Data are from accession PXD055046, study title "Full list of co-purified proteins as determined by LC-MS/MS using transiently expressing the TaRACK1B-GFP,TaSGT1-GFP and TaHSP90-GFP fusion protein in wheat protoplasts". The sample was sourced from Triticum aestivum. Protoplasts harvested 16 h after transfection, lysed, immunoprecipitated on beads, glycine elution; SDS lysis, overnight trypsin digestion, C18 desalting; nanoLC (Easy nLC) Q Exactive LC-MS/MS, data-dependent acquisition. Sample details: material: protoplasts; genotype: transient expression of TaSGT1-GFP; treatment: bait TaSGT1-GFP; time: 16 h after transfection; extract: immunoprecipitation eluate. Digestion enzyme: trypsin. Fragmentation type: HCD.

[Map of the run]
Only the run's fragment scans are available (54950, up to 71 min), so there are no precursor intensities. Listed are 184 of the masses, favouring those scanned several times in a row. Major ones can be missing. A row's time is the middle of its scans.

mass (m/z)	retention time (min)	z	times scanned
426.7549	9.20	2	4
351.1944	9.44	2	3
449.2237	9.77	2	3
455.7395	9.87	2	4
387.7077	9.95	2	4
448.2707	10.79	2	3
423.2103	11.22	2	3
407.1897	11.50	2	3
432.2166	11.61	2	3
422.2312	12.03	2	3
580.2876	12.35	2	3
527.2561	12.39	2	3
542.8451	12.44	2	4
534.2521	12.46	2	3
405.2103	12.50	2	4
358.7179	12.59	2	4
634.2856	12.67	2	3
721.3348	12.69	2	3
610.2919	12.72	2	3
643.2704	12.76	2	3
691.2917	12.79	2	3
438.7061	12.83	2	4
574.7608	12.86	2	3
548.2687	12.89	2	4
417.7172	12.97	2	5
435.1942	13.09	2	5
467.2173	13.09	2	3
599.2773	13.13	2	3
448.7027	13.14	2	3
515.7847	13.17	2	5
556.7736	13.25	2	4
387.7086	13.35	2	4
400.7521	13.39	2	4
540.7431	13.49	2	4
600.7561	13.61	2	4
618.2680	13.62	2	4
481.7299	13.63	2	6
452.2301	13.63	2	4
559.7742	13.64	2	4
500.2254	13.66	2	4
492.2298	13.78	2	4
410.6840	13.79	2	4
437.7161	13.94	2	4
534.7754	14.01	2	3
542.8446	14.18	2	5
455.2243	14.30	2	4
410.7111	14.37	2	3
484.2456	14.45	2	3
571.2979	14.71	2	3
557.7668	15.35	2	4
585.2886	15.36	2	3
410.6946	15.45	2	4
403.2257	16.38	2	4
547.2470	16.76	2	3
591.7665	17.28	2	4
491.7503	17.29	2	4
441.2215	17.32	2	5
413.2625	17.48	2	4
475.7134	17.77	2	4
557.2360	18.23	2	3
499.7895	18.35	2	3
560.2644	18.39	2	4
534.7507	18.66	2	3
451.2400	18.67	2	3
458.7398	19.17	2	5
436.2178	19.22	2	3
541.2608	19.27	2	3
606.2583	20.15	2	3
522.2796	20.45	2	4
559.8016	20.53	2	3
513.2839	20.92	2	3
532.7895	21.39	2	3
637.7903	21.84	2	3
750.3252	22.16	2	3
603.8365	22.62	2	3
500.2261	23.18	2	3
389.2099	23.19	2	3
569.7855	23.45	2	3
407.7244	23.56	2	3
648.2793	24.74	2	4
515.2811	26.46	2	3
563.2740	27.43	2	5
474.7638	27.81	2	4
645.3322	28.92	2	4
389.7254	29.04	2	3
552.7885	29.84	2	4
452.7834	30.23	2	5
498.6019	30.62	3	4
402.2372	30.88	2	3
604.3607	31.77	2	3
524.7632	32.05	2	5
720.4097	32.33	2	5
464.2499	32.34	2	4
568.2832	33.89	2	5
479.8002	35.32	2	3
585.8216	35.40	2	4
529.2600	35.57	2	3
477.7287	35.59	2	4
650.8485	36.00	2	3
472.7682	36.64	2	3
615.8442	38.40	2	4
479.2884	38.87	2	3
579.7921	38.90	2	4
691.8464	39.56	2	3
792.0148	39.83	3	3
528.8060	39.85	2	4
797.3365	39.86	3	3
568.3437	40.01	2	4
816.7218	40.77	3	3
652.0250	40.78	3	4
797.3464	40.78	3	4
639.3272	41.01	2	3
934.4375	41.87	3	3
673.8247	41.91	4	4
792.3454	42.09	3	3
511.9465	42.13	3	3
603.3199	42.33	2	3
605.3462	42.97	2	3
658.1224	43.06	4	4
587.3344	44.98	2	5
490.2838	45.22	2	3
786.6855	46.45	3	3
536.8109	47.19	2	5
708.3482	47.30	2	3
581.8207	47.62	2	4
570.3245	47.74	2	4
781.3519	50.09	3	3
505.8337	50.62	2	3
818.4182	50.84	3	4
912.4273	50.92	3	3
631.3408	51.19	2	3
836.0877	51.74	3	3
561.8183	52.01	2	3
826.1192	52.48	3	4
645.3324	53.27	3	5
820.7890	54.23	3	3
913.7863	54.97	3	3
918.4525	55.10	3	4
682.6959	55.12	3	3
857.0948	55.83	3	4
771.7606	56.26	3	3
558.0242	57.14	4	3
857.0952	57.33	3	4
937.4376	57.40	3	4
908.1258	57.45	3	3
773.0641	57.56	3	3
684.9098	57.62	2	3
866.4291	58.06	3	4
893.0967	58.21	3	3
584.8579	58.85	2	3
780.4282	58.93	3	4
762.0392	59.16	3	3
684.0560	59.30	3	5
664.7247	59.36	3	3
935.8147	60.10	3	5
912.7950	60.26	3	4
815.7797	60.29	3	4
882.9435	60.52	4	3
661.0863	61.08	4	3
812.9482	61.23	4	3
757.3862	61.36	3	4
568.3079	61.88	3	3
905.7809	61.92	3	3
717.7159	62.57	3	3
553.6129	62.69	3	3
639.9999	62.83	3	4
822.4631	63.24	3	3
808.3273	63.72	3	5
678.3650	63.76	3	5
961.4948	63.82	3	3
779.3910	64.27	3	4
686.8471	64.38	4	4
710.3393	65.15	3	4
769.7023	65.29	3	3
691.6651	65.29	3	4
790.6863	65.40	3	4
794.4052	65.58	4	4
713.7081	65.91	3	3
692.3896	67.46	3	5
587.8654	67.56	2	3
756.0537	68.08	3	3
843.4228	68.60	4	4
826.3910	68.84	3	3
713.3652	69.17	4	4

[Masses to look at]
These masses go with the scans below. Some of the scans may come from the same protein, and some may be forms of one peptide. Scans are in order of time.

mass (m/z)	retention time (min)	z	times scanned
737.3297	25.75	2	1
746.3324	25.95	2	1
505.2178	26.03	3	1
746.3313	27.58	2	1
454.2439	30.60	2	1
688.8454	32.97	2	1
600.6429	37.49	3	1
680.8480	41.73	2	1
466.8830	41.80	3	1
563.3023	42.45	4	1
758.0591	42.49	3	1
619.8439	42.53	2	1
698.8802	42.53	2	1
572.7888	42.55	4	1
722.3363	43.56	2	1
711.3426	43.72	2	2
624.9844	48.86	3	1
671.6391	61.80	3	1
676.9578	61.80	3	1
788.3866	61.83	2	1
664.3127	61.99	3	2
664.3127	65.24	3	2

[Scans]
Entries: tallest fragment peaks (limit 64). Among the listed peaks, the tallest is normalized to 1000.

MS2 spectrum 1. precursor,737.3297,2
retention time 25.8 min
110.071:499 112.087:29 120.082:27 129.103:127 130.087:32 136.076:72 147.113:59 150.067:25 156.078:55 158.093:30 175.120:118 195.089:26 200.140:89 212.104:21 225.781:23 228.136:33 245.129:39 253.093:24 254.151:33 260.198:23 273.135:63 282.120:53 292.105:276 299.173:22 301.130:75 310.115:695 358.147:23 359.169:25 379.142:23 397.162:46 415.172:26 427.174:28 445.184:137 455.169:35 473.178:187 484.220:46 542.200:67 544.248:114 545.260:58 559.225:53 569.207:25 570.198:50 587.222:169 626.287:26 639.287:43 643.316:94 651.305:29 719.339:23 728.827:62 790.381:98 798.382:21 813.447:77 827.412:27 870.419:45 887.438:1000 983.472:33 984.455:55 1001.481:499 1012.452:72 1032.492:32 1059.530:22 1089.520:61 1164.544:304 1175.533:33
Proposed peptide: GDHYNPFVAD[-18.0106]GGSR
How sure: leaning
Other candidates: GDHYNPFVADGGS[-18.0106]R - doubtful
Protein: Dipeptidylpeptidase IV N-terminal domain-containing protein (CFC21_055728, A0A9R1KAC4)
Matched peaks (top candidate): 110.071 is H immonium; 112.087 is R-NH3 immonium; 120.082 is F immonium; 136.076 is Y immonium; 158.093 is y1-NH3+; 175.120 is y1+; 212.104 is int(NP); 245.129 is int(PF); 253.093 is int(DH); 273.135 is int(HY-CO); 282.120 is a3+; 292.105 is b3-H2O+; 301.130 is int(HY); 310.115 is b3+; 359.169 is y4-NH3+; 415.172 is int(HYN); 445.184 is a4+; 455.169 is b4-H2O+; 473.178 is b4+; 544.248 is y6+; 559.225 is a5+; 569.207 is b5-H2O+; 570.198 is b5-NH3+; 587.222 is b5+; 626.287 is y7-NH3+; 643.316 is y7+; 651.305 is y12++; 790.381 is y8+; 870.419 is y9-NH3+; 887.438 is y9+; 983.472 is y10-H2O+; 984.455 is y10-NH3+; 1001.481 is y10+; 1164.544 is y11+

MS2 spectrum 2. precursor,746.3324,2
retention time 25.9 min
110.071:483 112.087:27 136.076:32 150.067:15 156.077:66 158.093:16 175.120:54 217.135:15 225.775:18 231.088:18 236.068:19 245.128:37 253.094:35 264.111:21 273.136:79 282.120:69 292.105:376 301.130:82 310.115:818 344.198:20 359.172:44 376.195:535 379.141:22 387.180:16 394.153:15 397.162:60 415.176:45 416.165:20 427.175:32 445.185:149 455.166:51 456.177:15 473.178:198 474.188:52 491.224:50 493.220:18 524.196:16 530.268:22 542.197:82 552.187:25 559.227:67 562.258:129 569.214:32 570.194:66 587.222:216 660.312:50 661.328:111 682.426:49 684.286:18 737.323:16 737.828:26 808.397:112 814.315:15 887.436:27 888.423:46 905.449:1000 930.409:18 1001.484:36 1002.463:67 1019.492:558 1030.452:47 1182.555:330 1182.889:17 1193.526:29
Proposed peptide: GDHYNPFVADGGSR
How sure: confident
Protein: Dipeptidylpeptidase IV N-terminal domain-containing protein (CFC21_055728, A0A9R1KAC4)
Matched peaks: 110.071 is H immonium; 112.087 is R-NH3 immonium; 136.076 is Y immonium; 158.093 is y1-NH3+; 175.120 is y1+; 245.128 is y2-NH3+; 253.094 is int(DH); 273.136 is int(HY-CO); 282.120 is a3+; 292.105 is b3-H2O+; 301.130 is int(HY); 310.115 is b3+; 344.198 is int(PFV); 359.172 is int(NPF); 376.195 is y4+; 415.176 is int(HYN); 445.185 is a4+; 455.166 is b4-H2O+; 473.178 is b4+; 491.224 is y5+; 559.227 is a5+; 562.258 is y6+; 569.214 is b5-H2O+; 570.194 is b5-NH3+; 587.222 is b5+; 660.312 is y12++; 661.328 is y7+; 737.323 is precursor-H2O++; 737.828 is precursor-NH3++; 808.397 is y8+; 814.315 is b7-NH3+; 887.436 is y9-H2O+; 888.423 is y9-NH3+; 905.449 is y9+; 930.409 is b8+; 1001.484 is y10-H2O+; 1002.463 is y10-NH3+; 1019.492 is y10+; 1182.555 is y11+

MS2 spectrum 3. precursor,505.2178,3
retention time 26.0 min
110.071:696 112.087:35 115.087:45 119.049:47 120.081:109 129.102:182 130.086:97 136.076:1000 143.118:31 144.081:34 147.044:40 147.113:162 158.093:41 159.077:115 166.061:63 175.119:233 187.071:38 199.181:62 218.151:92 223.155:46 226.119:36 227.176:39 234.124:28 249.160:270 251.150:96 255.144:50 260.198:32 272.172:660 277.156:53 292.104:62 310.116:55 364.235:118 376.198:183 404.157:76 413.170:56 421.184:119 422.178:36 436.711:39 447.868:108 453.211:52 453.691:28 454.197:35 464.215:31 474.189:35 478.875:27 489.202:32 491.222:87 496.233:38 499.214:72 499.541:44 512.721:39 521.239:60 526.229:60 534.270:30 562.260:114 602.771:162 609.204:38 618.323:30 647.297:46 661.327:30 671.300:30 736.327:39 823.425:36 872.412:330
Proposed peptide: unassigned

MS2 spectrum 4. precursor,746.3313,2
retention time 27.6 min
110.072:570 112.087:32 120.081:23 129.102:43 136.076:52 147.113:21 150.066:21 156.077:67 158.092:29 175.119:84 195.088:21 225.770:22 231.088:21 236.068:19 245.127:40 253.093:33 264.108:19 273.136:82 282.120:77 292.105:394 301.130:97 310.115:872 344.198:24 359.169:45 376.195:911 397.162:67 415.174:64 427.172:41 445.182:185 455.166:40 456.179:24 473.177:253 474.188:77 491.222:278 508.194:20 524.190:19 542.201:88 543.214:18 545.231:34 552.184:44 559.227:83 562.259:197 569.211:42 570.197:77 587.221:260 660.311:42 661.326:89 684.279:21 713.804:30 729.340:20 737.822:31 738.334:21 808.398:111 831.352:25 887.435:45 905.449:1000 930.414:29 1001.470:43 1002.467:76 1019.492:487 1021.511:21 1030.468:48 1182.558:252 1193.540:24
The same precursor as scan 2, but 2 min later. Shared peaks include that scan's y5+, y6+, y7+, y8+, y9+, y10+, y11+ and y12++.
Proposed peptide: GDHYNPFVADGGSR
How sure: confident
Protein: Dipeptidylpeptidase IV N-terminal domain-containing protein (CFC21_055728, A0A9R1KAC4)
Matched peaks: 110.072 is H immonium; 112.087 is R-NH3 immonium; 120.081 is F immonium; 136.076 is Y immonium; 158.092 is y1-NH3+; 175.119 is y1+; 245.127 is y2-NH3+; 253.093 is int(DH); 273.136 is int(HY-CO); 282.120 is a3+; 292.105 is b3-H2O+; 301.130 is int(HY); 310.115 is b3+; 344.198 is int(PFV); 359.169 is y4-NH3+; 376.195 is y4+; 415.174 is int(HYN); 445.182 is a4+; 455.166 is b4-H2O+; 473.177 is b4+; 491.222 is y5+; 545.231 is y6-NH3+; 559.227 is a5+; 562.259 is y6+; 569.211 is b5-H2O+; 570.197 is b5-NH3+; 587.221 is b5+; 660.311 is y12++; 661.326 is y7+; 684.279 is b6+; 737.822 is precursor-NH3++; 808.398 is y8+; 887.435 is y9-H2O+; 905.449 is y9+; 930.414 is b8+; 1002.467 is y10-NH3+; 1019.492 is y10+; 1182.558 is y11+

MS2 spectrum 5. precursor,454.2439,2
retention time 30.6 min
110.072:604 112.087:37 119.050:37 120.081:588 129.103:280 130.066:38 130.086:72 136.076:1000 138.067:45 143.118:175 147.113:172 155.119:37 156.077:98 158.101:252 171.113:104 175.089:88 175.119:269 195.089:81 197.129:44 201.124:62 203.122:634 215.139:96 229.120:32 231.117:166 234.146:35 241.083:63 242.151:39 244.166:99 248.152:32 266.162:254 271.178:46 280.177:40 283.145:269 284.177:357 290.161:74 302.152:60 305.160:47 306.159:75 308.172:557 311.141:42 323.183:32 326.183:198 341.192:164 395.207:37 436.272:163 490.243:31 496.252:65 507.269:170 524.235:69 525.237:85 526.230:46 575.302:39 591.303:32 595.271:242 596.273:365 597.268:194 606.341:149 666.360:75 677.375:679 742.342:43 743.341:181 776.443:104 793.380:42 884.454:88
Proposed peptide: MVAVANFR
How sure: fairly confident
Protein: Dipeptidylpeptidase IV N-terminal domain-containing protein (CFC21_055728, A0A9R1KAC4)
Matched peaks: 112.087 is R-NH3 immonium; 120.081 is F immonium; 175.119 is y1+; 203.122 is a2+; 231.117 is b2+; 242.151 is int(AVA); 302.152 is b3+; 305.160 is y2-NH3+; 490.243 is y4-NH3+; 507.269 is y4+; 606.341 is y5+; 677.375 is y6+; 776.443 is y7+

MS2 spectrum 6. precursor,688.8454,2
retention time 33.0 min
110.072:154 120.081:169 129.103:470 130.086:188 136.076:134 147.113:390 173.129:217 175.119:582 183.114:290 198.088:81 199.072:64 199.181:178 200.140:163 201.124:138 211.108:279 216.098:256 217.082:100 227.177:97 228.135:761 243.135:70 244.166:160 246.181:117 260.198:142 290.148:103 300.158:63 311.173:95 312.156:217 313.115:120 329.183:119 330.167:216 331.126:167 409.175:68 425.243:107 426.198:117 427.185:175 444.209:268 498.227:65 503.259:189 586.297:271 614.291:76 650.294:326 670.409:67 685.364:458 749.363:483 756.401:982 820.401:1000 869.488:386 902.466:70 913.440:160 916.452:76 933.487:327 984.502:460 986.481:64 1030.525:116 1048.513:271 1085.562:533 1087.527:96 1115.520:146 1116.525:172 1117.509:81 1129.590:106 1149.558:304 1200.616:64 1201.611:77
Proposed peptide: LNTDIAVM[+15.9949]NVDR
How sure: confident
Protein: Dipeptidylpeptidase IV N-terminal domain-containing protein (CFC21_055728, A0A9R1KAC4)
Matched peaks: 175.119 is y1+; 198.088 is int(NT-H2O); 199.072 is int(TD-H2O); 200.140 is a2+; 211.108 is b2-NH3+; 216.098 is int(NT); 217.082 is int(TD); 228.135 is b2+; 290.148 is y2+; 300.158 is int(DIA); 311.173 is b3-H2O+; 312.156 is b3-NH3+; 313.115 is int(NTD-H2O); 329.183 is b3+; 330.167 is int(TDI); 331.126 is int(NTD); 426.198 is b4-H2O+; 427.185 is b4-NH3+; 444.209 is b4+; 503.259 is y4+; 586.297 is y5-CH4SO+; 650.294 is y5+; 685.364 is y6-CH4SO+; 749.363 is y6+; 756.401 is y7-CH4SO+; 820.401 is y7+; 869.488 is y8-CH4SO+; 916.452 is y8-NH3+; 933.487 is y8+; 1048.513 is y9+; 1085.562 is y10-CH4SO+; 1149.558 is y10+

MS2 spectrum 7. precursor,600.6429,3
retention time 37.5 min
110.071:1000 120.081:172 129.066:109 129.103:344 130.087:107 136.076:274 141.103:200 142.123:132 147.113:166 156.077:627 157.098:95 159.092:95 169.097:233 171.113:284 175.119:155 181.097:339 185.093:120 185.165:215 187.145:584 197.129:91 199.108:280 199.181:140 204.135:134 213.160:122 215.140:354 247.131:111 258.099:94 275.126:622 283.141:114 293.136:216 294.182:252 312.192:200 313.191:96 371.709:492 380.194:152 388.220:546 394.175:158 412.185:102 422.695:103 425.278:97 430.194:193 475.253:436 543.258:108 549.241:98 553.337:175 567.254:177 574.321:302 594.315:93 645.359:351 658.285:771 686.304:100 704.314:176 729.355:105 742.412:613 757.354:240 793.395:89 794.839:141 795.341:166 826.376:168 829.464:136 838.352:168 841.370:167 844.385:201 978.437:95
Proposed peptide: LTPPGQYDVSPAVSPSGK
How sure: confident
Protein: Dipeptidylpeptidase IV N-terminal domain-containing protein (CFC21_055728, A0A9R1KAC4)
Matched peaks: 129.103 is y1-H2O+; 130.087 is y1-NH3+; 136.076 is Y immonium; 147.113 is y1+; 187.145 is a2+; 197.129 is b2-H2O+; 204.135 is y2+; 215.140 is b2+; 283.141 is int(PGQ); 294.182 is b3-H2O+; 312.192 is b3+; 371.709 is y8++; 380.194 is int(PPGQ); 388.220 is y4+; 475.253 is y5+; 543.258 is int(PPGQY); 574.321 is y6+; 645.359 is y7+; 658.285 is int(PPGQYD); 742.412 is y8+; 793.395 is y16++

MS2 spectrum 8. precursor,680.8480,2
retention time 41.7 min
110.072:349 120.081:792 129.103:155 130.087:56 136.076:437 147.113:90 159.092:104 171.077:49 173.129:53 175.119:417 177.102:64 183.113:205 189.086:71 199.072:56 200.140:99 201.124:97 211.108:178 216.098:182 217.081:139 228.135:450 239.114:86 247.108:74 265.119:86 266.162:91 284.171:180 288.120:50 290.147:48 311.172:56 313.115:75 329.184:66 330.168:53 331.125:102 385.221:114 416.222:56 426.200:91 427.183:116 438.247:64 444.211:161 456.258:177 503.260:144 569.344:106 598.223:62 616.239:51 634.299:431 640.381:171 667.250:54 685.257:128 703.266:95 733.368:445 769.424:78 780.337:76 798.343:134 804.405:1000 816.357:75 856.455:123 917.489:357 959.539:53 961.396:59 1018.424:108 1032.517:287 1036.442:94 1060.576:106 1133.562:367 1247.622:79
Against scan 6, the neutral mass is about 15.99 Da lighter. Shared peaks include that scan's b2+, b3+, b4+, y1+, y2+ and y4+. Moved by the same mass: scan 6's y5+ to 634.299, y6+ to 733.368, y7+ to 804.405, y8+ to 917.489, y9+ to 1032.517.
Proposed peptide: LNTDIAVMNVDR
How sure: confident
Protein: Dipeptidylpeptidase IV N-terminal domain-containing protein (CFC21_055728, A0A9R1KAC4)
Matched peaks: 175.119 is y1+; 189.086 is int(TD-CO); 199.072 is int(TD-H2O); 200.140 is a2+; 211.108 is b2-NH3+; 216.098 is int(NT); 217.081 is int(TD); 228.135 is b2+; 290.147 is y2+; 311.172 is b3-H2O+; 313.115 is int(NTD-H2O); 329.184 is b3+; 330.168 is int(TDI); 331.125 is int(NTD); 426.200 is b4-H2O+; 427.183 is b4-NH3+; 444.211 is b4+; 503.260 is y4+; 634.299 is y5+; 733.368 is y6+; 804.405 is y7+; 917.489 is y8+; 1032.517 is y9+; 1133.562 is y10+

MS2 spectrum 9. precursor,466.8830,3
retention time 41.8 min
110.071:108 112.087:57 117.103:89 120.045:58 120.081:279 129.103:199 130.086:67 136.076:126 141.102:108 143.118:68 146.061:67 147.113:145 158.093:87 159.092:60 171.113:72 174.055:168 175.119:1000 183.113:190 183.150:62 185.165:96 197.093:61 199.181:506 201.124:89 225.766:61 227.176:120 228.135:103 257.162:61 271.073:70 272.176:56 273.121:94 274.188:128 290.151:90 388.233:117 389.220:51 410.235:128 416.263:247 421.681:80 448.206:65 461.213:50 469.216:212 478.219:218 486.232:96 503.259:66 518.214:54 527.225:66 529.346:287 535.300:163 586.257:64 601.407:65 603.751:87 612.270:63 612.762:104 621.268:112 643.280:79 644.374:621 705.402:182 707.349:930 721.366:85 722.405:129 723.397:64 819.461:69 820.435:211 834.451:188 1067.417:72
Proposed peptide: unknown

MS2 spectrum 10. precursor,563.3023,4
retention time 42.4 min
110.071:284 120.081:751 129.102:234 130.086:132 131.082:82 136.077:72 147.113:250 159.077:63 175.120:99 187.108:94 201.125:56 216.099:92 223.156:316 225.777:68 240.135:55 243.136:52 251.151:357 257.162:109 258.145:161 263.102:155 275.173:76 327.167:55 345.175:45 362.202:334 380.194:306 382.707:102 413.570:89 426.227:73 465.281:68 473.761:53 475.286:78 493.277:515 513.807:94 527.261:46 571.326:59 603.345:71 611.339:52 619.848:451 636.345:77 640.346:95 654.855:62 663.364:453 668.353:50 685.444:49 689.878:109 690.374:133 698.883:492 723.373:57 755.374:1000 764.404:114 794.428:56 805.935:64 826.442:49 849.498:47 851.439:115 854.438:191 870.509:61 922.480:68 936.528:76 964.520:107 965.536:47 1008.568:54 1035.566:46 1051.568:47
Proposed peptide: HIEIFDVASPDRPAVQISQK
How sure: confident
Protein: Dipeptidylpeptidase IV N-terminal domain-containing protein (CFC21_055728, A0A9R1KAC4)
Matched peaks: 110.071 is H immonium; 120.081 is F immonium; 129.102 is y1-H2O+; 130.086 is y1-NH3+; 131.082 is int(AS-CO); 147.113 is y1+; 159.077 is int(AS); 201.125 is int(IS); 216.099 is int(SQ); 223.156 is a2+; 243.136 is int(IE); 251.151 is b2+; 257.162 is y2-H2O+; 258.145 is y2-NH3+; 263.102 is int(FD); 275.173 is y2+; 345.175 is y3-NH3+; 362.202 is y3+; 380.194 is b3+; 413.570 is y11+++; 465.281 is a4+; 475.286 is y4+; 493.277 is b4+; 513.807 is y9++; 571.326 is y10++; 603.345 is y5+; 611.339 is y11-NH3++; 619.848 is y11++; 636.345 is int(PDRPAV); 640.346 is b5+; 654.855 is y12-NH3++; 663.364 is y12++; 689.878 is y13-H2O++; 690.374 is y13-NH3++; 698.883 is y13++; 755.374 is b6+; 805.935 is y15++; 826.442 is a7+; 854.438 is b7+; 870.509 is y8+

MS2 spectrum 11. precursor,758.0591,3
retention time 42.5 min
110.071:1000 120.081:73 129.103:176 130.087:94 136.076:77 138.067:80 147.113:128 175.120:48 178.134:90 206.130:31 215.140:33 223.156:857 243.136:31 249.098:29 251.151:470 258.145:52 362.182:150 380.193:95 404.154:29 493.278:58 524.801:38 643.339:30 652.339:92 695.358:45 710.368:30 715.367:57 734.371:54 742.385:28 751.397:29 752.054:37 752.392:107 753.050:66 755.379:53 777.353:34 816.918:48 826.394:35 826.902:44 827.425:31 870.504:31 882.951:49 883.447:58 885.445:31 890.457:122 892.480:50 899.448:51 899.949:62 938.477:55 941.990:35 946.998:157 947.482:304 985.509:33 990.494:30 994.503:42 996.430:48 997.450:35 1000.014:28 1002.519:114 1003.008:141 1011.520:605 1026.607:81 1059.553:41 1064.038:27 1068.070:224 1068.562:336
Against scan 10, this peptide measures about 21.98 Da heavier. Recurring here: scan 10's b2+, b3+, b4+, y1+ and y8+. Shifted by that mass, divided by the ion's charge: that scan's b6+ to 777.353, y15++ to 816.918.
Proposed peptide: HIEIFDVASPDRPAVQISQK plus a sodium ion in place of a proton (+21.982 Da), site not determined
How sure: fairly confident
Protein: Dipeptidylpeptidase IV N-terminal domain-containing protein (CFC21_055728, A0A9R1KAC4)
Matched peaks: 110.071 is H immonium; 120.081 is F immonium; 129.103 is y1-H2O+; 130.087 is y1-NH3+; 147.113 is y1+; 215.140 is int(IE-CO); 223.156 is a2+; 243.136 is int(IE); 251.151 is b2+; 258.145 is y2-NH3+; 362.182 is b3-H2O+; 380.193 is b3+; 493.278 is b4+; 752.054 is precursor-H2O+++; 752.392 is precursor-NH3+++; 777.353 is b6+; 816.918 is y15++; 826.902 is b15-NH3++; 870.504 is y8+; 890.457 is y16++; 899.448 is b16++; 899.949 is b16++ 13C; 938.477 is y17-NH3++; 946.998 is y17++; 947.482 is b17-NH3++; 990.494 is b18-H2O++; 1002.519 is y18-H2O++; 1003.008 is y18-NH3++; 1011.520 is y18++; 1026.607 is y9+; 1059.553 is y19-NH3++; 1068.070 is y19++; 1068.562 is y19++ 13C

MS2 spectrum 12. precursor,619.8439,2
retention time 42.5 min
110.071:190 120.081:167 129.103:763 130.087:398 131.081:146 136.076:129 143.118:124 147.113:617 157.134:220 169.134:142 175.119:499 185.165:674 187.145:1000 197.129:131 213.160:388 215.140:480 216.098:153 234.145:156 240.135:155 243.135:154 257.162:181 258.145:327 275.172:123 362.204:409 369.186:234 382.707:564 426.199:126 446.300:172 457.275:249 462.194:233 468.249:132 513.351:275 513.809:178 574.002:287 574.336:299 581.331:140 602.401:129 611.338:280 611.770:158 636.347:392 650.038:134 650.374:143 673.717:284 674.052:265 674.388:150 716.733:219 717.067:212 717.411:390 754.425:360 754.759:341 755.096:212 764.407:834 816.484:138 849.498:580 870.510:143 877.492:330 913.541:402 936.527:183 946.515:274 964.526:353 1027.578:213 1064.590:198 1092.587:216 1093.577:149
Compared with scan 10, the neutral mass is about 1011.51 Da lighter. Shared peaks include scan 10's y1+, y2+, y3+, y8+ and y9++.
Proposed peptide: PDRPAVQISQK
How sure: confident
Protein: Dipeptidylpeptidase IV N-terminal domain-containing protein (CFC21_055728, A0A9R1KAC4)
Matched peaks: 129.103 is y1-H2O+; 130.087 is y1-NH3+; 147.113 is y1+; 257.162 is y2-H2O+; 258.145 is y2-NH3+; 275.172 is y2+; 362.204 is y3+; 369.186 is b3+; 382.707 is b7++; 457.275 is y4-H2O+; 513.809 is y9++; 611.338 is precursor-NH3++; 636.347 is b6+; 764.407 is b7+; 849.498 is a8+; 870.510 is y8+; 877.492 is b8+; 936.527 is a9+; 946.515 is b9-H2O+; 964.526 is b9+; 1064.590 is a10+; 1092.587 is b10+

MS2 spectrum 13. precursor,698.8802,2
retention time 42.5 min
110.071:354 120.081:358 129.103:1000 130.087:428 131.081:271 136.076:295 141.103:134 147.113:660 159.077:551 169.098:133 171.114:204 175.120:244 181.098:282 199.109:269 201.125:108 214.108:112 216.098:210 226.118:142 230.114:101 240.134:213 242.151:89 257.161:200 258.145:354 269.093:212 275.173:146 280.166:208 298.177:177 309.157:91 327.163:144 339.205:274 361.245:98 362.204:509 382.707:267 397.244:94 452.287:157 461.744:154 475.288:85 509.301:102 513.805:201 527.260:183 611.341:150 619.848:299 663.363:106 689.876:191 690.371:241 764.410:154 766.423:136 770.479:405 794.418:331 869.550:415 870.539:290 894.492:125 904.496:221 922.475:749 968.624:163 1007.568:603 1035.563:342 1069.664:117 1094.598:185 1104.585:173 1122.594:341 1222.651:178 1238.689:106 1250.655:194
Relative to scan 12, the neutral mass is about 158.07 Da heavier. Recurring here: scan 12's y1+, y2+, y3+ and y9++. Moved by the same mass, divided by the ion's charge: that scan's b3+ to 527.260 (b5+ here), b6+ to 794.418 (b8+ here), b7+ to 922.475 (b9+ here), b7++ to 461.744 (b9++ here), b8+ to 1035.563 (b10+ here).
Proposed peptide: ASPDRPAVQISQK
How sure: confident
Protein: Dipeptidylpeptidase IV N-terminal domain-containing protein (CFC21_055728, A0A9R1KAC4)
Matched peaks: 129.103 is y1-H2O+; 130.087 is y1-NH3+; 131.081 is a2+; 141.103 is int(PA-CO); 147.113 is y1+; 159.077 is b2+; 169.098 is int(PA); 171.114 is int(AV); 201.125 is int(IS); 216.098 is int(SQ); 242.151 is int(QI); 257.161 is y2-H2O+; 258.145 is y2-NH3+; 275.173 is y2+; 362.204 is y3+; 461.744 is b9++; 475.288 is y4+; 513.805 is y9++; 527.260 is b5+; 611.341 is y11-NH3++; 619.848 is y11++; 663.363 is y12++; 689.876 is precursor-H2O++; 690.371 is precursor-NH3++; 766.423 is a8+; 794.418 is b8+; 922.475 is b9+; 1007.568 is a10+; 1035.563 is b10+; 1094.598 is a11+; 1104.585 is b11-H2O+; 1122.594 is b11+; 1222.651 is a12+; 1238.689 is y11+; 1250.655 is b12+

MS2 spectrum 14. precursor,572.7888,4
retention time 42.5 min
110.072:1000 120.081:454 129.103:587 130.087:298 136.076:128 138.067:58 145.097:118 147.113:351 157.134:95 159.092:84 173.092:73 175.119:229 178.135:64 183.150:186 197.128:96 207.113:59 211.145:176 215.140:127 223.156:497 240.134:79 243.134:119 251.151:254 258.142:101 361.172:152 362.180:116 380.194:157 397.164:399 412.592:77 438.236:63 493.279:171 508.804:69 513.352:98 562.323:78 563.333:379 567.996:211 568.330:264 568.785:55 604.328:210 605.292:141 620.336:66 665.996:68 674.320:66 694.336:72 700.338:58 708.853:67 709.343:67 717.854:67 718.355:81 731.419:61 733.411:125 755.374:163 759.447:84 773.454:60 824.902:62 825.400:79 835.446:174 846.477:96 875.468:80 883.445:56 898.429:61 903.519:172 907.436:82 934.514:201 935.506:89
Proposed peptide: HIEIFDVASPDRPAVQISQK with a calcium ion in place of two protons (+37.947 Da) (unlocalised)
How sure: tentative
Protein: Dipeptidylpeptidase IV N-terminal domain-containing protein (CFC21_055728, A0A9R1KAC4), if the peptide is right
Matched peaks: 110.072 is H immonium; 120.081 is F immonium; 129.103 is y1-H2O+; 130.087 is y1-NH3+; 147.113 is y1+; 173.092 is y3-NH3++; 215.140 is int(IE-CO); 223.156 is a2+; 243.134 is int(IE); 251.151 is b2+; 258.142 is y2-NH3+; 362.180 is b3-H2O+; 380.194 is b3+; 397.164 is b6++; 493.279 is b4+; 605.292 is b16+++; 773.454 is y7+; 824.902 is y15++; 825.400 is y15++ 13C; 907.436 is b16++

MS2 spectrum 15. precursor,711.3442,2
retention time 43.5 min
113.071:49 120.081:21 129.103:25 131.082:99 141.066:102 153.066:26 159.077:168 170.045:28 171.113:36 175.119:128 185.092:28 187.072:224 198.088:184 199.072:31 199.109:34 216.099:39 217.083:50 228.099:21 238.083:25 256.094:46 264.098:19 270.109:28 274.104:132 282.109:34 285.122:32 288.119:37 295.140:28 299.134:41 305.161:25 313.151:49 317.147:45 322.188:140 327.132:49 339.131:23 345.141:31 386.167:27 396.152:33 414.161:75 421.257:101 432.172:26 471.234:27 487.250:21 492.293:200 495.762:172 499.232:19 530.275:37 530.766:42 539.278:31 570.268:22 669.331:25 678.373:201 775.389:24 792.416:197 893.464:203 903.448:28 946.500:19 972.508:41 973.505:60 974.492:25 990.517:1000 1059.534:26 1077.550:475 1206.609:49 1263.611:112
Proposed peptide: GTGESPTNWAVFR
How sure: confident
Protein: Dipeptidylpeptidase IV N-terminal domain-containing protein (CFC21_055728, A0A9R1KAC4)
Matched peaks: 120.081 is F immonium; 131.082 is a2+; 141.066 is b2-H2O+; 159.077 is b2+; 171.113 is int(AV); 175.119 is y1+; 185.092 is int(SP); 187.072 is int(GE); 198.088 is b3-H2O+; 199.072 is int(ES-H2O); 199.109 is int(PT); 216.099 is b3+; 217.083 is int(ES); 256.094 is int(GES-H2O); 270.109 is int(TGE-H2O); 274.104 is int(GES); 288.119 is int(TGE); 295.140 is int(PTN-H2O); 305.161 is y2-NH3+; 313.151 is int(PTN); 317.147 is a4+; 322.188 is y2+; 327.132 is b4-H2O+; 345.141 is b4+; 414.161 is b5-H2O+; 421.257 is y3+; 432.172 is b5+; 471.234 is int(NWAV); 487.250 is y8-NH3++; 492.293 is y4+; 495.762 is y8++; 499.232 is int(PTNW); 530.275 is y9-H2O++; 530.766 is y9-NH3++; 539.278 is y9++; 570.268 is int(PTNWA); 678.373 is y5+; 775.389 is y6-NH3+; 792.416 is y6+; 893.464 is y7+; 972.508 is y8-H2O+; 990.517 is y8+; 1059.534 is y9-H2O+; 1077.550 is y9+; 1263.611 is y11+

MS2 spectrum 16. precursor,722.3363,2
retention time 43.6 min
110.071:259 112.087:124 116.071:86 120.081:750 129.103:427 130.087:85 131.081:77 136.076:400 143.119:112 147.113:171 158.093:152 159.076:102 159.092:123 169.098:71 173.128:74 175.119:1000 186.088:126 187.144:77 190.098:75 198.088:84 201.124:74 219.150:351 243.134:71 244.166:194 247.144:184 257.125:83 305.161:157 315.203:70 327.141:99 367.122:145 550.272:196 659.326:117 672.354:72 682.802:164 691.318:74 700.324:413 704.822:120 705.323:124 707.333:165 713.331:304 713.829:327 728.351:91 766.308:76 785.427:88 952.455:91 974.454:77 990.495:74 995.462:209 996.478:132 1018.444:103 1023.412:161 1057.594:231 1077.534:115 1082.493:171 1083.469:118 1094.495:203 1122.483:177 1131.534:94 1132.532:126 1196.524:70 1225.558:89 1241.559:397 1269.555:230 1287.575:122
Relative to scan 15, this peptide measures about 21.98 Da heavier. Recurring here: that scan's b2+, y1+ and y9+. Shifted by that mass: that scan's b4+ to 367.122.
Proposed peptide: GTGESPTNWAVFR with a sodium ion in place of a proton (+21.982 Da) (unlocalised)
How sure: fairly confident
Protein: Dipeptidylpeptidase IV N-terminal domain-containing protein (CFC21_055728, A0A9R1KAC4)
Matched peaks: 112.087 is R-NH3 immonium; 120.081 is F immonium; 131.081 is a2+; 158.093 is y1-NH3+; 159.076 is b2+; 159.092 is W immonium; 175.119 is y1+; 198.088 is b3-H2O+; 305.161 is y2-NH3+; 367.122 is b4+; 713.331 is precursor-H2O++; 713.829 is precursor-NH3++; 766.308 is b8+; 1023.412 is b10+; 1077.534 is y9+; 1094.495 is a11+; 1122.483 is b11+; 1241.559 is a12+; 1269.555 is b12+

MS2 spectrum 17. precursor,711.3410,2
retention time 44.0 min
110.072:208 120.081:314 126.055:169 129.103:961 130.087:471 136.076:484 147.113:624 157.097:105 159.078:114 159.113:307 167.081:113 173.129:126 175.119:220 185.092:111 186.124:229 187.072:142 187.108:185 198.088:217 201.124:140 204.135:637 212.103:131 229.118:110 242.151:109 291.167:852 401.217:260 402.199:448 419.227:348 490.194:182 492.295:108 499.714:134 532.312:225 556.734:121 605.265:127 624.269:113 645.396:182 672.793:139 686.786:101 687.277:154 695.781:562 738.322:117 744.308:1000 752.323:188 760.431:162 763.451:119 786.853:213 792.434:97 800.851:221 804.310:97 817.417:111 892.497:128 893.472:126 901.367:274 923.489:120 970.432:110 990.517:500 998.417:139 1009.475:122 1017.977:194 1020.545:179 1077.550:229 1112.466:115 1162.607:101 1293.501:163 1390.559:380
Same precursor as scan 15. Recurring here: that scan's b2+, y1+, y4+, y7+, y8+ and y9+.
Proposed peptide: GTGESPTNWAVFR
How sure: confident
Protein: Dipeptidylpeptidase IV N-terminal domain-containing protein (CFC21_055728, A0A9R1KAC4)
Matched peaks: 120.081 is F immonium; 159.078 is b2+; 175.119 is y1+; 198.088 is b3-H2O+; 492.295 is y4+; 893.472 is y7+; 990.517 is y8+; 1077.550 is y9+

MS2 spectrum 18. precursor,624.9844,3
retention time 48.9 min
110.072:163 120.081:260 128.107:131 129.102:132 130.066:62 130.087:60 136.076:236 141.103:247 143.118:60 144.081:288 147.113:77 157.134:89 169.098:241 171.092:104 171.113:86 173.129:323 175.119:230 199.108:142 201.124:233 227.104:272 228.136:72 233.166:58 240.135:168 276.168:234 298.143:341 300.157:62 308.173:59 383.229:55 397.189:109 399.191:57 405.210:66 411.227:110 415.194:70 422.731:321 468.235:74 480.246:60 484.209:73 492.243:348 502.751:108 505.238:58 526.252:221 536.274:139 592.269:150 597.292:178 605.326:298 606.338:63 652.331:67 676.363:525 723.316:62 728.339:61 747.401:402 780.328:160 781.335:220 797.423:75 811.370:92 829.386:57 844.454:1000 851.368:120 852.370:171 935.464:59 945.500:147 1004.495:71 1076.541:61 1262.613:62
Proposed peptide: VTPEAIDAMTPAAISETR
How sure: confident
Protein: Dipeptidylpeptidase IV N-terminal domain-containing protein (CFC21_055728, A0A9R1KAC4)
Matched peaks: 141.103 is int(PA-CO); 169.098 is int(PA); 171.113 is int(TP-CO); 173.129 is a2+; 175.119 is y1+; 199.108 is int(TP); 201.124 is b2+; 227.104 is int(PE); 240.135 is int(PAA); 276.168 is y2+; 298.143 is int(PEA); 300.157 is int(AID); 399.191 is int(TPEA); 405.210 is y3+; 411.227 is int(PEAI); 422.731 is y8++; 480.246 is b5-H2O+; 492.243 is y4+; 526.252 is int(PEAID); 597.292 is int(PEAIDA); 605.326 is y5+; 676.363 is y6+; 747.401 is y7+; 844.454 is y8+; 945.500 is y9+; 1076.541 is y10+; 1262.613 is y12+

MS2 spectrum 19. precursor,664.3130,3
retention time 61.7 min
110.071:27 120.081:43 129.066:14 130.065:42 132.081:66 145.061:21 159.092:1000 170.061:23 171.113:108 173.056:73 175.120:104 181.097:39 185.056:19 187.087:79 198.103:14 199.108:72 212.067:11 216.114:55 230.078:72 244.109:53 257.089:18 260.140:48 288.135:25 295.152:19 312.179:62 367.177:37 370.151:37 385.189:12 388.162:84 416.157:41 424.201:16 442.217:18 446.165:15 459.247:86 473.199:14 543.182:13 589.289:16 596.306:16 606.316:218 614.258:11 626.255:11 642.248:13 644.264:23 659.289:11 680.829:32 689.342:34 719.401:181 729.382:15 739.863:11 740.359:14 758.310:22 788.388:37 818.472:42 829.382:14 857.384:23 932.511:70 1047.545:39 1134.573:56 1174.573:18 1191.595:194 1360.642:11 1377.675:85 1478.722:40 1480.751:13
Proposed peptide: DGGWPTWGSDNVIFFHR
How sure: confident
Protein: Dipeptidylpeptidase IV N-terminal domain-containing protein (CFC21_055728, A0A9R1KAC4)
Matched peaks: 110.071 is H immonium; 120.081 is F immonium; 145.061 is a2+; 159.092 is W immonium; 171.113 is int(PT-CO); 173.056 is b2+; 175.120 is y1+; 181.097 is int(PT-H2O); 199.108 is int(PT); 212.067 is b3-H2O+; 216.114 is int(GW-CO); 230.078 is b3+; 244.109 is int(GW); 260.140 is int(TW-CO); 288.135 is int(TW); 295.152 is y2-NH3+; 312.179 is y2+; 367.177 is int(WPT-H2O); 385.189 is int(WPT); 388.162 is a4+; 416.157 is b4+; 442.217 is y3-NH3+; 446.165 is int(WGSD); 459.247 is y3+; 589.289 is y4-NH3+; 596.306 is y10++; 606.316 is y4+; 614.258 is b6+; 680.829 is y11-NH3++; 689.342 is y11++; 719.401 is y5+; 739.863 is y12++; 740.359 is y12++ 13C; 788.388 is y13++; 818.472 is y6+; 932.511 is y7+; 1047.545 is y8+; 1134.573 is y9+; 1174.573 is y10-NH3+; 1191.595 is y10+; 1360.642 is y11-NH3+; 1377.675 is y11+; 1478.722 is y12+

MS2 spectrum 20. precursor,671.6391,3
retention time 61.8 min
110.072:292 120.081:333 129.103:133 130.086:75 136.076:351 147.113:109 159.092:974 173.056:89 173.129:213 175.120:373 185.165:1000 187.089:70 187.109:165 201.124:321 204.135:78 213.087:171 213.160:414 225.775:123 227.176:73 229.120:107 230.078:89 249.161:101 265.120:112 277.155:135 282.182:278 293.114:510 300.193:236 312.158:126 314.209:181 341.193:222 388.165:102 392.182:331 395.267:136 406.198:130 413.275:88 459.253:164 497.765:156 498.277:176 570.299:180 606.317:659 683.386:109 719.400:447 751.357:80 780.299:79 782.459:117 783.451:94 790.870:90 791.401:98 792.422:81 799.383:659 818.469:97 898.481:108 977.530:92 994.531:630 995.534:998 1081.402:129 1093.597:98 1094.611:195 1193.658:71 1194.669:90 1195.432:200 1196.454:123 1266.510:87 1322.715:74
Against scan 19, this peptide measures about 21.98 Da heavier. Shared peaks include that scan's b2+, b3+, y1+, y3+, y4+, y5+ and y6+. Moved by the same mass, divided by the ion's charge: that scan's y13++ to 799.383.
Proposed peptide: DGGWPTWGSDNVIFFHR and a sodium ion in place of a proton (+21.982 Da), position not fixed by the fragments
How sure: fairly confident
Protein: Dipeptidylpeptidase IV N-terminal domain-containing protein (CFC21_055728, A0A9R1KAC4)
Matched peaks: 110.072 is H immonium; 120.081 is F immonium; 159.092 is W immonium; 173.056 is b2+; 175.120 is y1+; 230.078 is b3+; 459.253 is y3+; 606.317 is y4+; 719.400 is y5+; 790.870 is y13-NH3++; 799.383 is y13++; 818.469 is y6+; 1081.402 is b10+

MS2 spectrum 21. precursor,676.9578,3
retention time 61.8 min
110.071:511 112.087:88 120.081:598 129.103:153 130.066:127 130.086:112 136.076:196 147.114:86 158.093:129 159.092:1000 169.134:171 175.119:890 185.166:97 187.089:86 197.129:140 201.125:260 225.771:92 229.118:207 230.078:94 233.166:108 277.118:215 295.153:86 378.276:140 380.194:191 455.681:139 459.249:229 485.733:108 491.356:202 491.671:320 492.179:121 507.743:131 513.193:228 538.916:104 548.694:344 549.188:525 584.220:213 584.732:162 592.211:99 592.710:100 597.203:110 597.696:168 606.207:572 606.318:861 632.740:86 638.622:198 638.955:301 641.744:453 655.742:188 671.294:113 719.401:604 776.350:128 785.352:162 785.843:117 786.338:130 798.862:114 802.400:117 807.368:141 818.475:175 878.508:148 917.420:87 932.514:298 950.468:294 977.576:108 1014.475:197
Relative to scan 19, the neutral mass is about 37.93 Da heavier. Recurring here: scan 19's b3+, y1+, y3+, y4+, y5+, y6+ and y7+. Moved by the same mass, divided by the ion's charge: that scan's y13++ to 807.368.
Proposed peptide: DGGWPTWGSDNVIFFHR and a calcium ion in place of two protons (+37.947 Da), position not fixed by the fragments
How sure: fairly confident
Protein: Dipeptidylpeptidase IV N-terminal domain-containing protein (CFC21_055728, A0A9R1KAC4)
Matched peaks: 110.071 is H immonium; 112.087 is R-NH3 immonium; 120.081 is F immonium; 158.093 is y1-NH3+; 159.092 is W immonium; 175.119 is y1+; 230.078 is b3+; 295.153 is y2-NH3+; 459.249 is y3+; 606.318 is y4+; 638.622 is y16+++; 638.955 is y16+++ 13C; 671.294 is precursor-NH3+++; 719.401 is y5+; 807.368 is y13++; 818.475 is y6+; 932.514 is y7+

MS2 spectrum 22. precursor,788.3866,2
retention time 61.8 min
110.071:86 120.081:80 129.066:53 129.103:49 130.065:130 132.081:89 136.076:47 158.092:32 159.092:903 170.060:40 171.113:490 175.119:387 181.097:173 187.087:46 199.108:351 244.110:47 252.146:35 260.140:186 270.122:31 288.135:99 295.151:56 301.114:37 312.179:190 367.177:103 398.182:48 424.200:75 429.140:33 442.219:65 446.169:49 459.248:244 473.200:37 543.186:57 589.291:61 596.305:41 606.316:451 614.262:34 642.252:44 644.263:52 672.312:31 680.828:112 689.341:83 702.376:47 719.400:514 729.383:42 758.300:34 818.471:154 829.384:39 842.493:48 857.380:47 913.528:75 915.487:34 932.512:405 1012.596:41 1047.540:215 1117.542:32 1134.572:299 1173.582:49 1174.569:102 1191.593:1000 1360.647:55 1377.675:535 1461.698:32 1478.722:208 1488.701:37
Against scan 19, this peptide measures about 415.16 Da lighter. Shared peaks include scan 19's y7+, y8+, y9+, y10+, y10++, y11+, y11++ and y12+.
Proposed peptide: PTWGSDNVIFFHR
How sure: confident
Protein: Dipeptidylpeptidase IV N-terminal domain-containing protein (CFC21_055728, A0A9R1KAC4)
Matched peaks: 110.071 is H immonium; 120.081 is F immonium; 158.092 is y1-NH3+; 159.092 is W immonium; 171.113 is a2+; 175.119 is y1+; 181.097 is b2-H2O+; 199.108 is b2+; 244.110 is int(WG); 260.140 is int(TW-CO); 270.122 is int(TW-H2O); 288.135 is int(TW); 295.151 is y2-NH3+; 312.179 is y2+; 367.177 is b3-H2O+; 424.200 is b4-H2O+; 442.219 is y3-NH3+; 446.169 is int(WGSD); 459.248 is y3+; 589.291 is y4-NH3+; 596.305 is y10++; 606.316 is y4+; 644.263 is b6+; 680.828 is y11-NH3++; 689.341 is y11++; 702.376 is y5-NH3+; 719.400 is y5+; 818.471 is y6+; 829.384 is a8+; 857.380 is b8+; 915.487 is y7-NH3+; 932.512 is y7+; 1047.540 is y8+; 1117.542 is b10+; 1134.572 is y9+; 1173.582 is y10-H2O+; 1174.569 is y10-NH3+; 1191.593 is y10+; 1360.647 is y11-NH3+; 1377.675 is y11+; 1461.698 is y12-NH3+; 1478.722 is y12+

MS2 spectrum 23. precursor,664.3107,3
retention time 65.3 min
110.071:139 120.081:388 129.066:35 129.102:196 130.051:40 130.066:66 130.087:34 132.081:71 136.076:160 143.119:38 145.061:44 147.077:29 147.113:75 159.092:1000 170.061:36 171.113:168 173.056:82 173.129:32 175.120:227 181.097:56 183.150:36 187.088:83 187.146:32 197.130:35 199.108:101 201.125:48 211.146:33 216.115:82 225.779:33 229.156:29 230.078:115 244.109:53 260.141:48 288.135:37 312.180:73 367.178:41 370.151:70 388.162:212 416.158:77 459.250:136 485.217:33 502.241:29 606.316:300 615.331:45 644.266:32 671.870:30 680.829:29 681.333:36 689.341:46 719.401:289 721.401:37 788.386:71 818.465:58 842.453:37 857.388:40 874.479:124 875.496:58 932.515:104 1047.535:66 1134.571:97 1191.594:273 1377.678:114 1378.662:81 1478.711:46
The same precursor as scan 19, but 4 min later. The peaks in common include that scan's y7+, y8+, y9+, y10+, y11+, y11++, y12+ and y13++.
Proposed peptide: DGGWPTWGSDNVIFFHR
How sure: confident
Protein: Dipeptidylpeptidase IV N-terminal domain-containing protein (CFC21_055728, A0A9R1KAC4)
Matched peaks: 110.071 is H immonium; 120.081 is F immonium; 145.061 is a2+; 159.092 is W immonium; 171.113 is int(PT-CO); 173.056 is b2+; 175.120 is y1+; 181.097 is int(PT-H2O); 199.108 is int(PT); 216.115 is int(GW-CO); 230.078 is b3+; 244.109 is int(GW); 260.141 is int(TW-CO); 288.135 is int(TW); 312.180 is y2+; 388.162 is a4+; 416.158 is b4+; 459.250 is y3+; 606.316 is y4+; 644.266 is int(PTWGSD); 680.829 is y11-NH3++; 681.333 is y11-NH3++ 13C; 689.341 is y11++; 719.401 is y5+; 788.386 is y13++; 818.465 is y6+; 932.515 is y7+; 1047.535 is y8+; 1134.571 is y9+; 1191.594 is y10+; 1377.678 is y11+; 1478.711 is y12+

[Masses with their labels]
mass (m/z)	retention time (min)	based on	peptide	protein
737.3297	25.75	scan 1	GDHYNPFVAD[-18.0106]GGSR (site uncertain)	Dipeptidylpeptidase IV N-terminal domain-containing protein (A0A9R1KAC4)
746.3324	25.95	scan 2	GDHYNPFVADGGSR	Dipeptidylpeptidase IV N-terminal domain-containing protein (A0A9R1KAC4)
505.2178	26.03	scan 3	no label	-
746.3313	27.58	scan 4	GDHYNPFVADGGSR	Dipeptidylpeptidase IV N-terminal domain-containing protein (A0A9R1KAC4)
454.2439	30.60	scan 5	MVAVANFR	Dipeptidylpeptidase IV N-terminal domain-containing protein (A0A9R1KAC4)
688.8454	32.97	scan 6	LNTDIAVM[+15.9949]NVDR	Dipeptidylpeptidase IV N-terminal domain-containing protein (A0A9R1KAC4)
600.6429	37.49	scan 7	LTPPGQYDVSPAVSPSGK	Dipeptidylpeptidase IV N-terminal domain-containing protein (A0A9R1KAC4)
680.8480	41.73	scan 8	LNTDIAVMNVDR	Dipeptidylpeptidase IV N-terminal domain-containing protein (A0A9R1KAC4)
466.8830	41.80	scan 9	no label	-
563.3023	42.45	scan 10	HIEIFDVASPDRPAVQISQK	Dipeptidylpeptidase IV N-terminal domain-containing protein (A0A9R1KAC4)
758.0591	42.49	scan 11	HIEIFDVASPDRPAVQISQK plus a sodium ion in place of a proton (+21.982 Da), site not determined	Dipeptidylpeptidase IV N-terminal domain-containing protein (A0A9R1KAC4)
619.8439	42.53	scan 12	PDRPAVQISQK	Dipeptidylpeptidase IV N-terminal domain-containing protein (A0A9R1KAC4)
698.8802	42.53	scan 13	ASPDRPAVQISQK	Dipeptidylpeptidase IV N-terminal domain-containing protein (A0A9R1KAC4)
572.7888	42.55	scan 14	HIEIFDVASPDRPAVQISQK plus a calcium ion in place of two protons (+37.947 Da), site not determined (only a guess)	Dipeptidylpeptidase IV N-terminal domain-containing protein (A0A9R1KAC4), if the peptide is right
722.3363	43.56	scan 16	GTGESPTNWAVFR with a sodium ion in place of a proton (+21.982 Da) (unlocalised)	Dipeptidylpeptidase IV N-terminal domain-containing protein (A0A9R1KAC4)
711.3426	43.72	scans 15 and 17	GTGESPTNWAVFR	Dipeptidylpeptidase IV N-terminal domain-containing protein (A0A9R1KAC4)
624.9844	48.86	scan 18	VTPEAIDAMTPAAISETR	Dipeptidylpeptidase IV N-terminal domain-containing protein (A0A9R1KAC4)
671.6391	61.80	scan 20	DGGWPTWGSDNVIFFHR and a sodium ion in place of a proton (+21.982 Da), position not fixed by the fragments	Dipeptidylpeptidase IV N-terminal domain-containing protein (A0A9R1KAC4)
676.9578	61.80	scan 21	DGGWPTWGSDNVIFFHR + a calcium ion in place of two protons (+37.947 Da) (site open)	Dipeptidylpeptidase IV N-terminal domain-containing protein (A0A9R1KAC4)
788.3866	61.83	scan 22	PTWGSDNVIFFHR	Dipeptidylpeptidase IV N-terminal domain-containing protein (A0A9R1KAC4)
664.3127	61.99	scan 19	DGGWPTWGSDNVIFFHR	Dipeptidylpeptidase IV N-terminal domain-containing protein (A0A9R1KAC4)
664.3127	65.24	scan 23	DGGWPTWGSDNVIFFHR	Dipeptidylpeptidase IV N-terminal domain-containing protein (A0A9R1KAC4)

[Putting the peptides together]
- Scans 1, 2, 4, 5, 6, 7, 8, 10, 11, 12, 13, 15, 16, 17, 18, 19, 20, 21, 22 and 23: 11 peptides of Dipeptidylpeptidase IV N-terminal domain-containing protein (CFC21_055728, A0A9R1KAC4). These scans cover residues 193-218, 229-240, 254-283, 294-311, 337-356 and 361-374 of its 783 residues. Scan 14 may belong here too.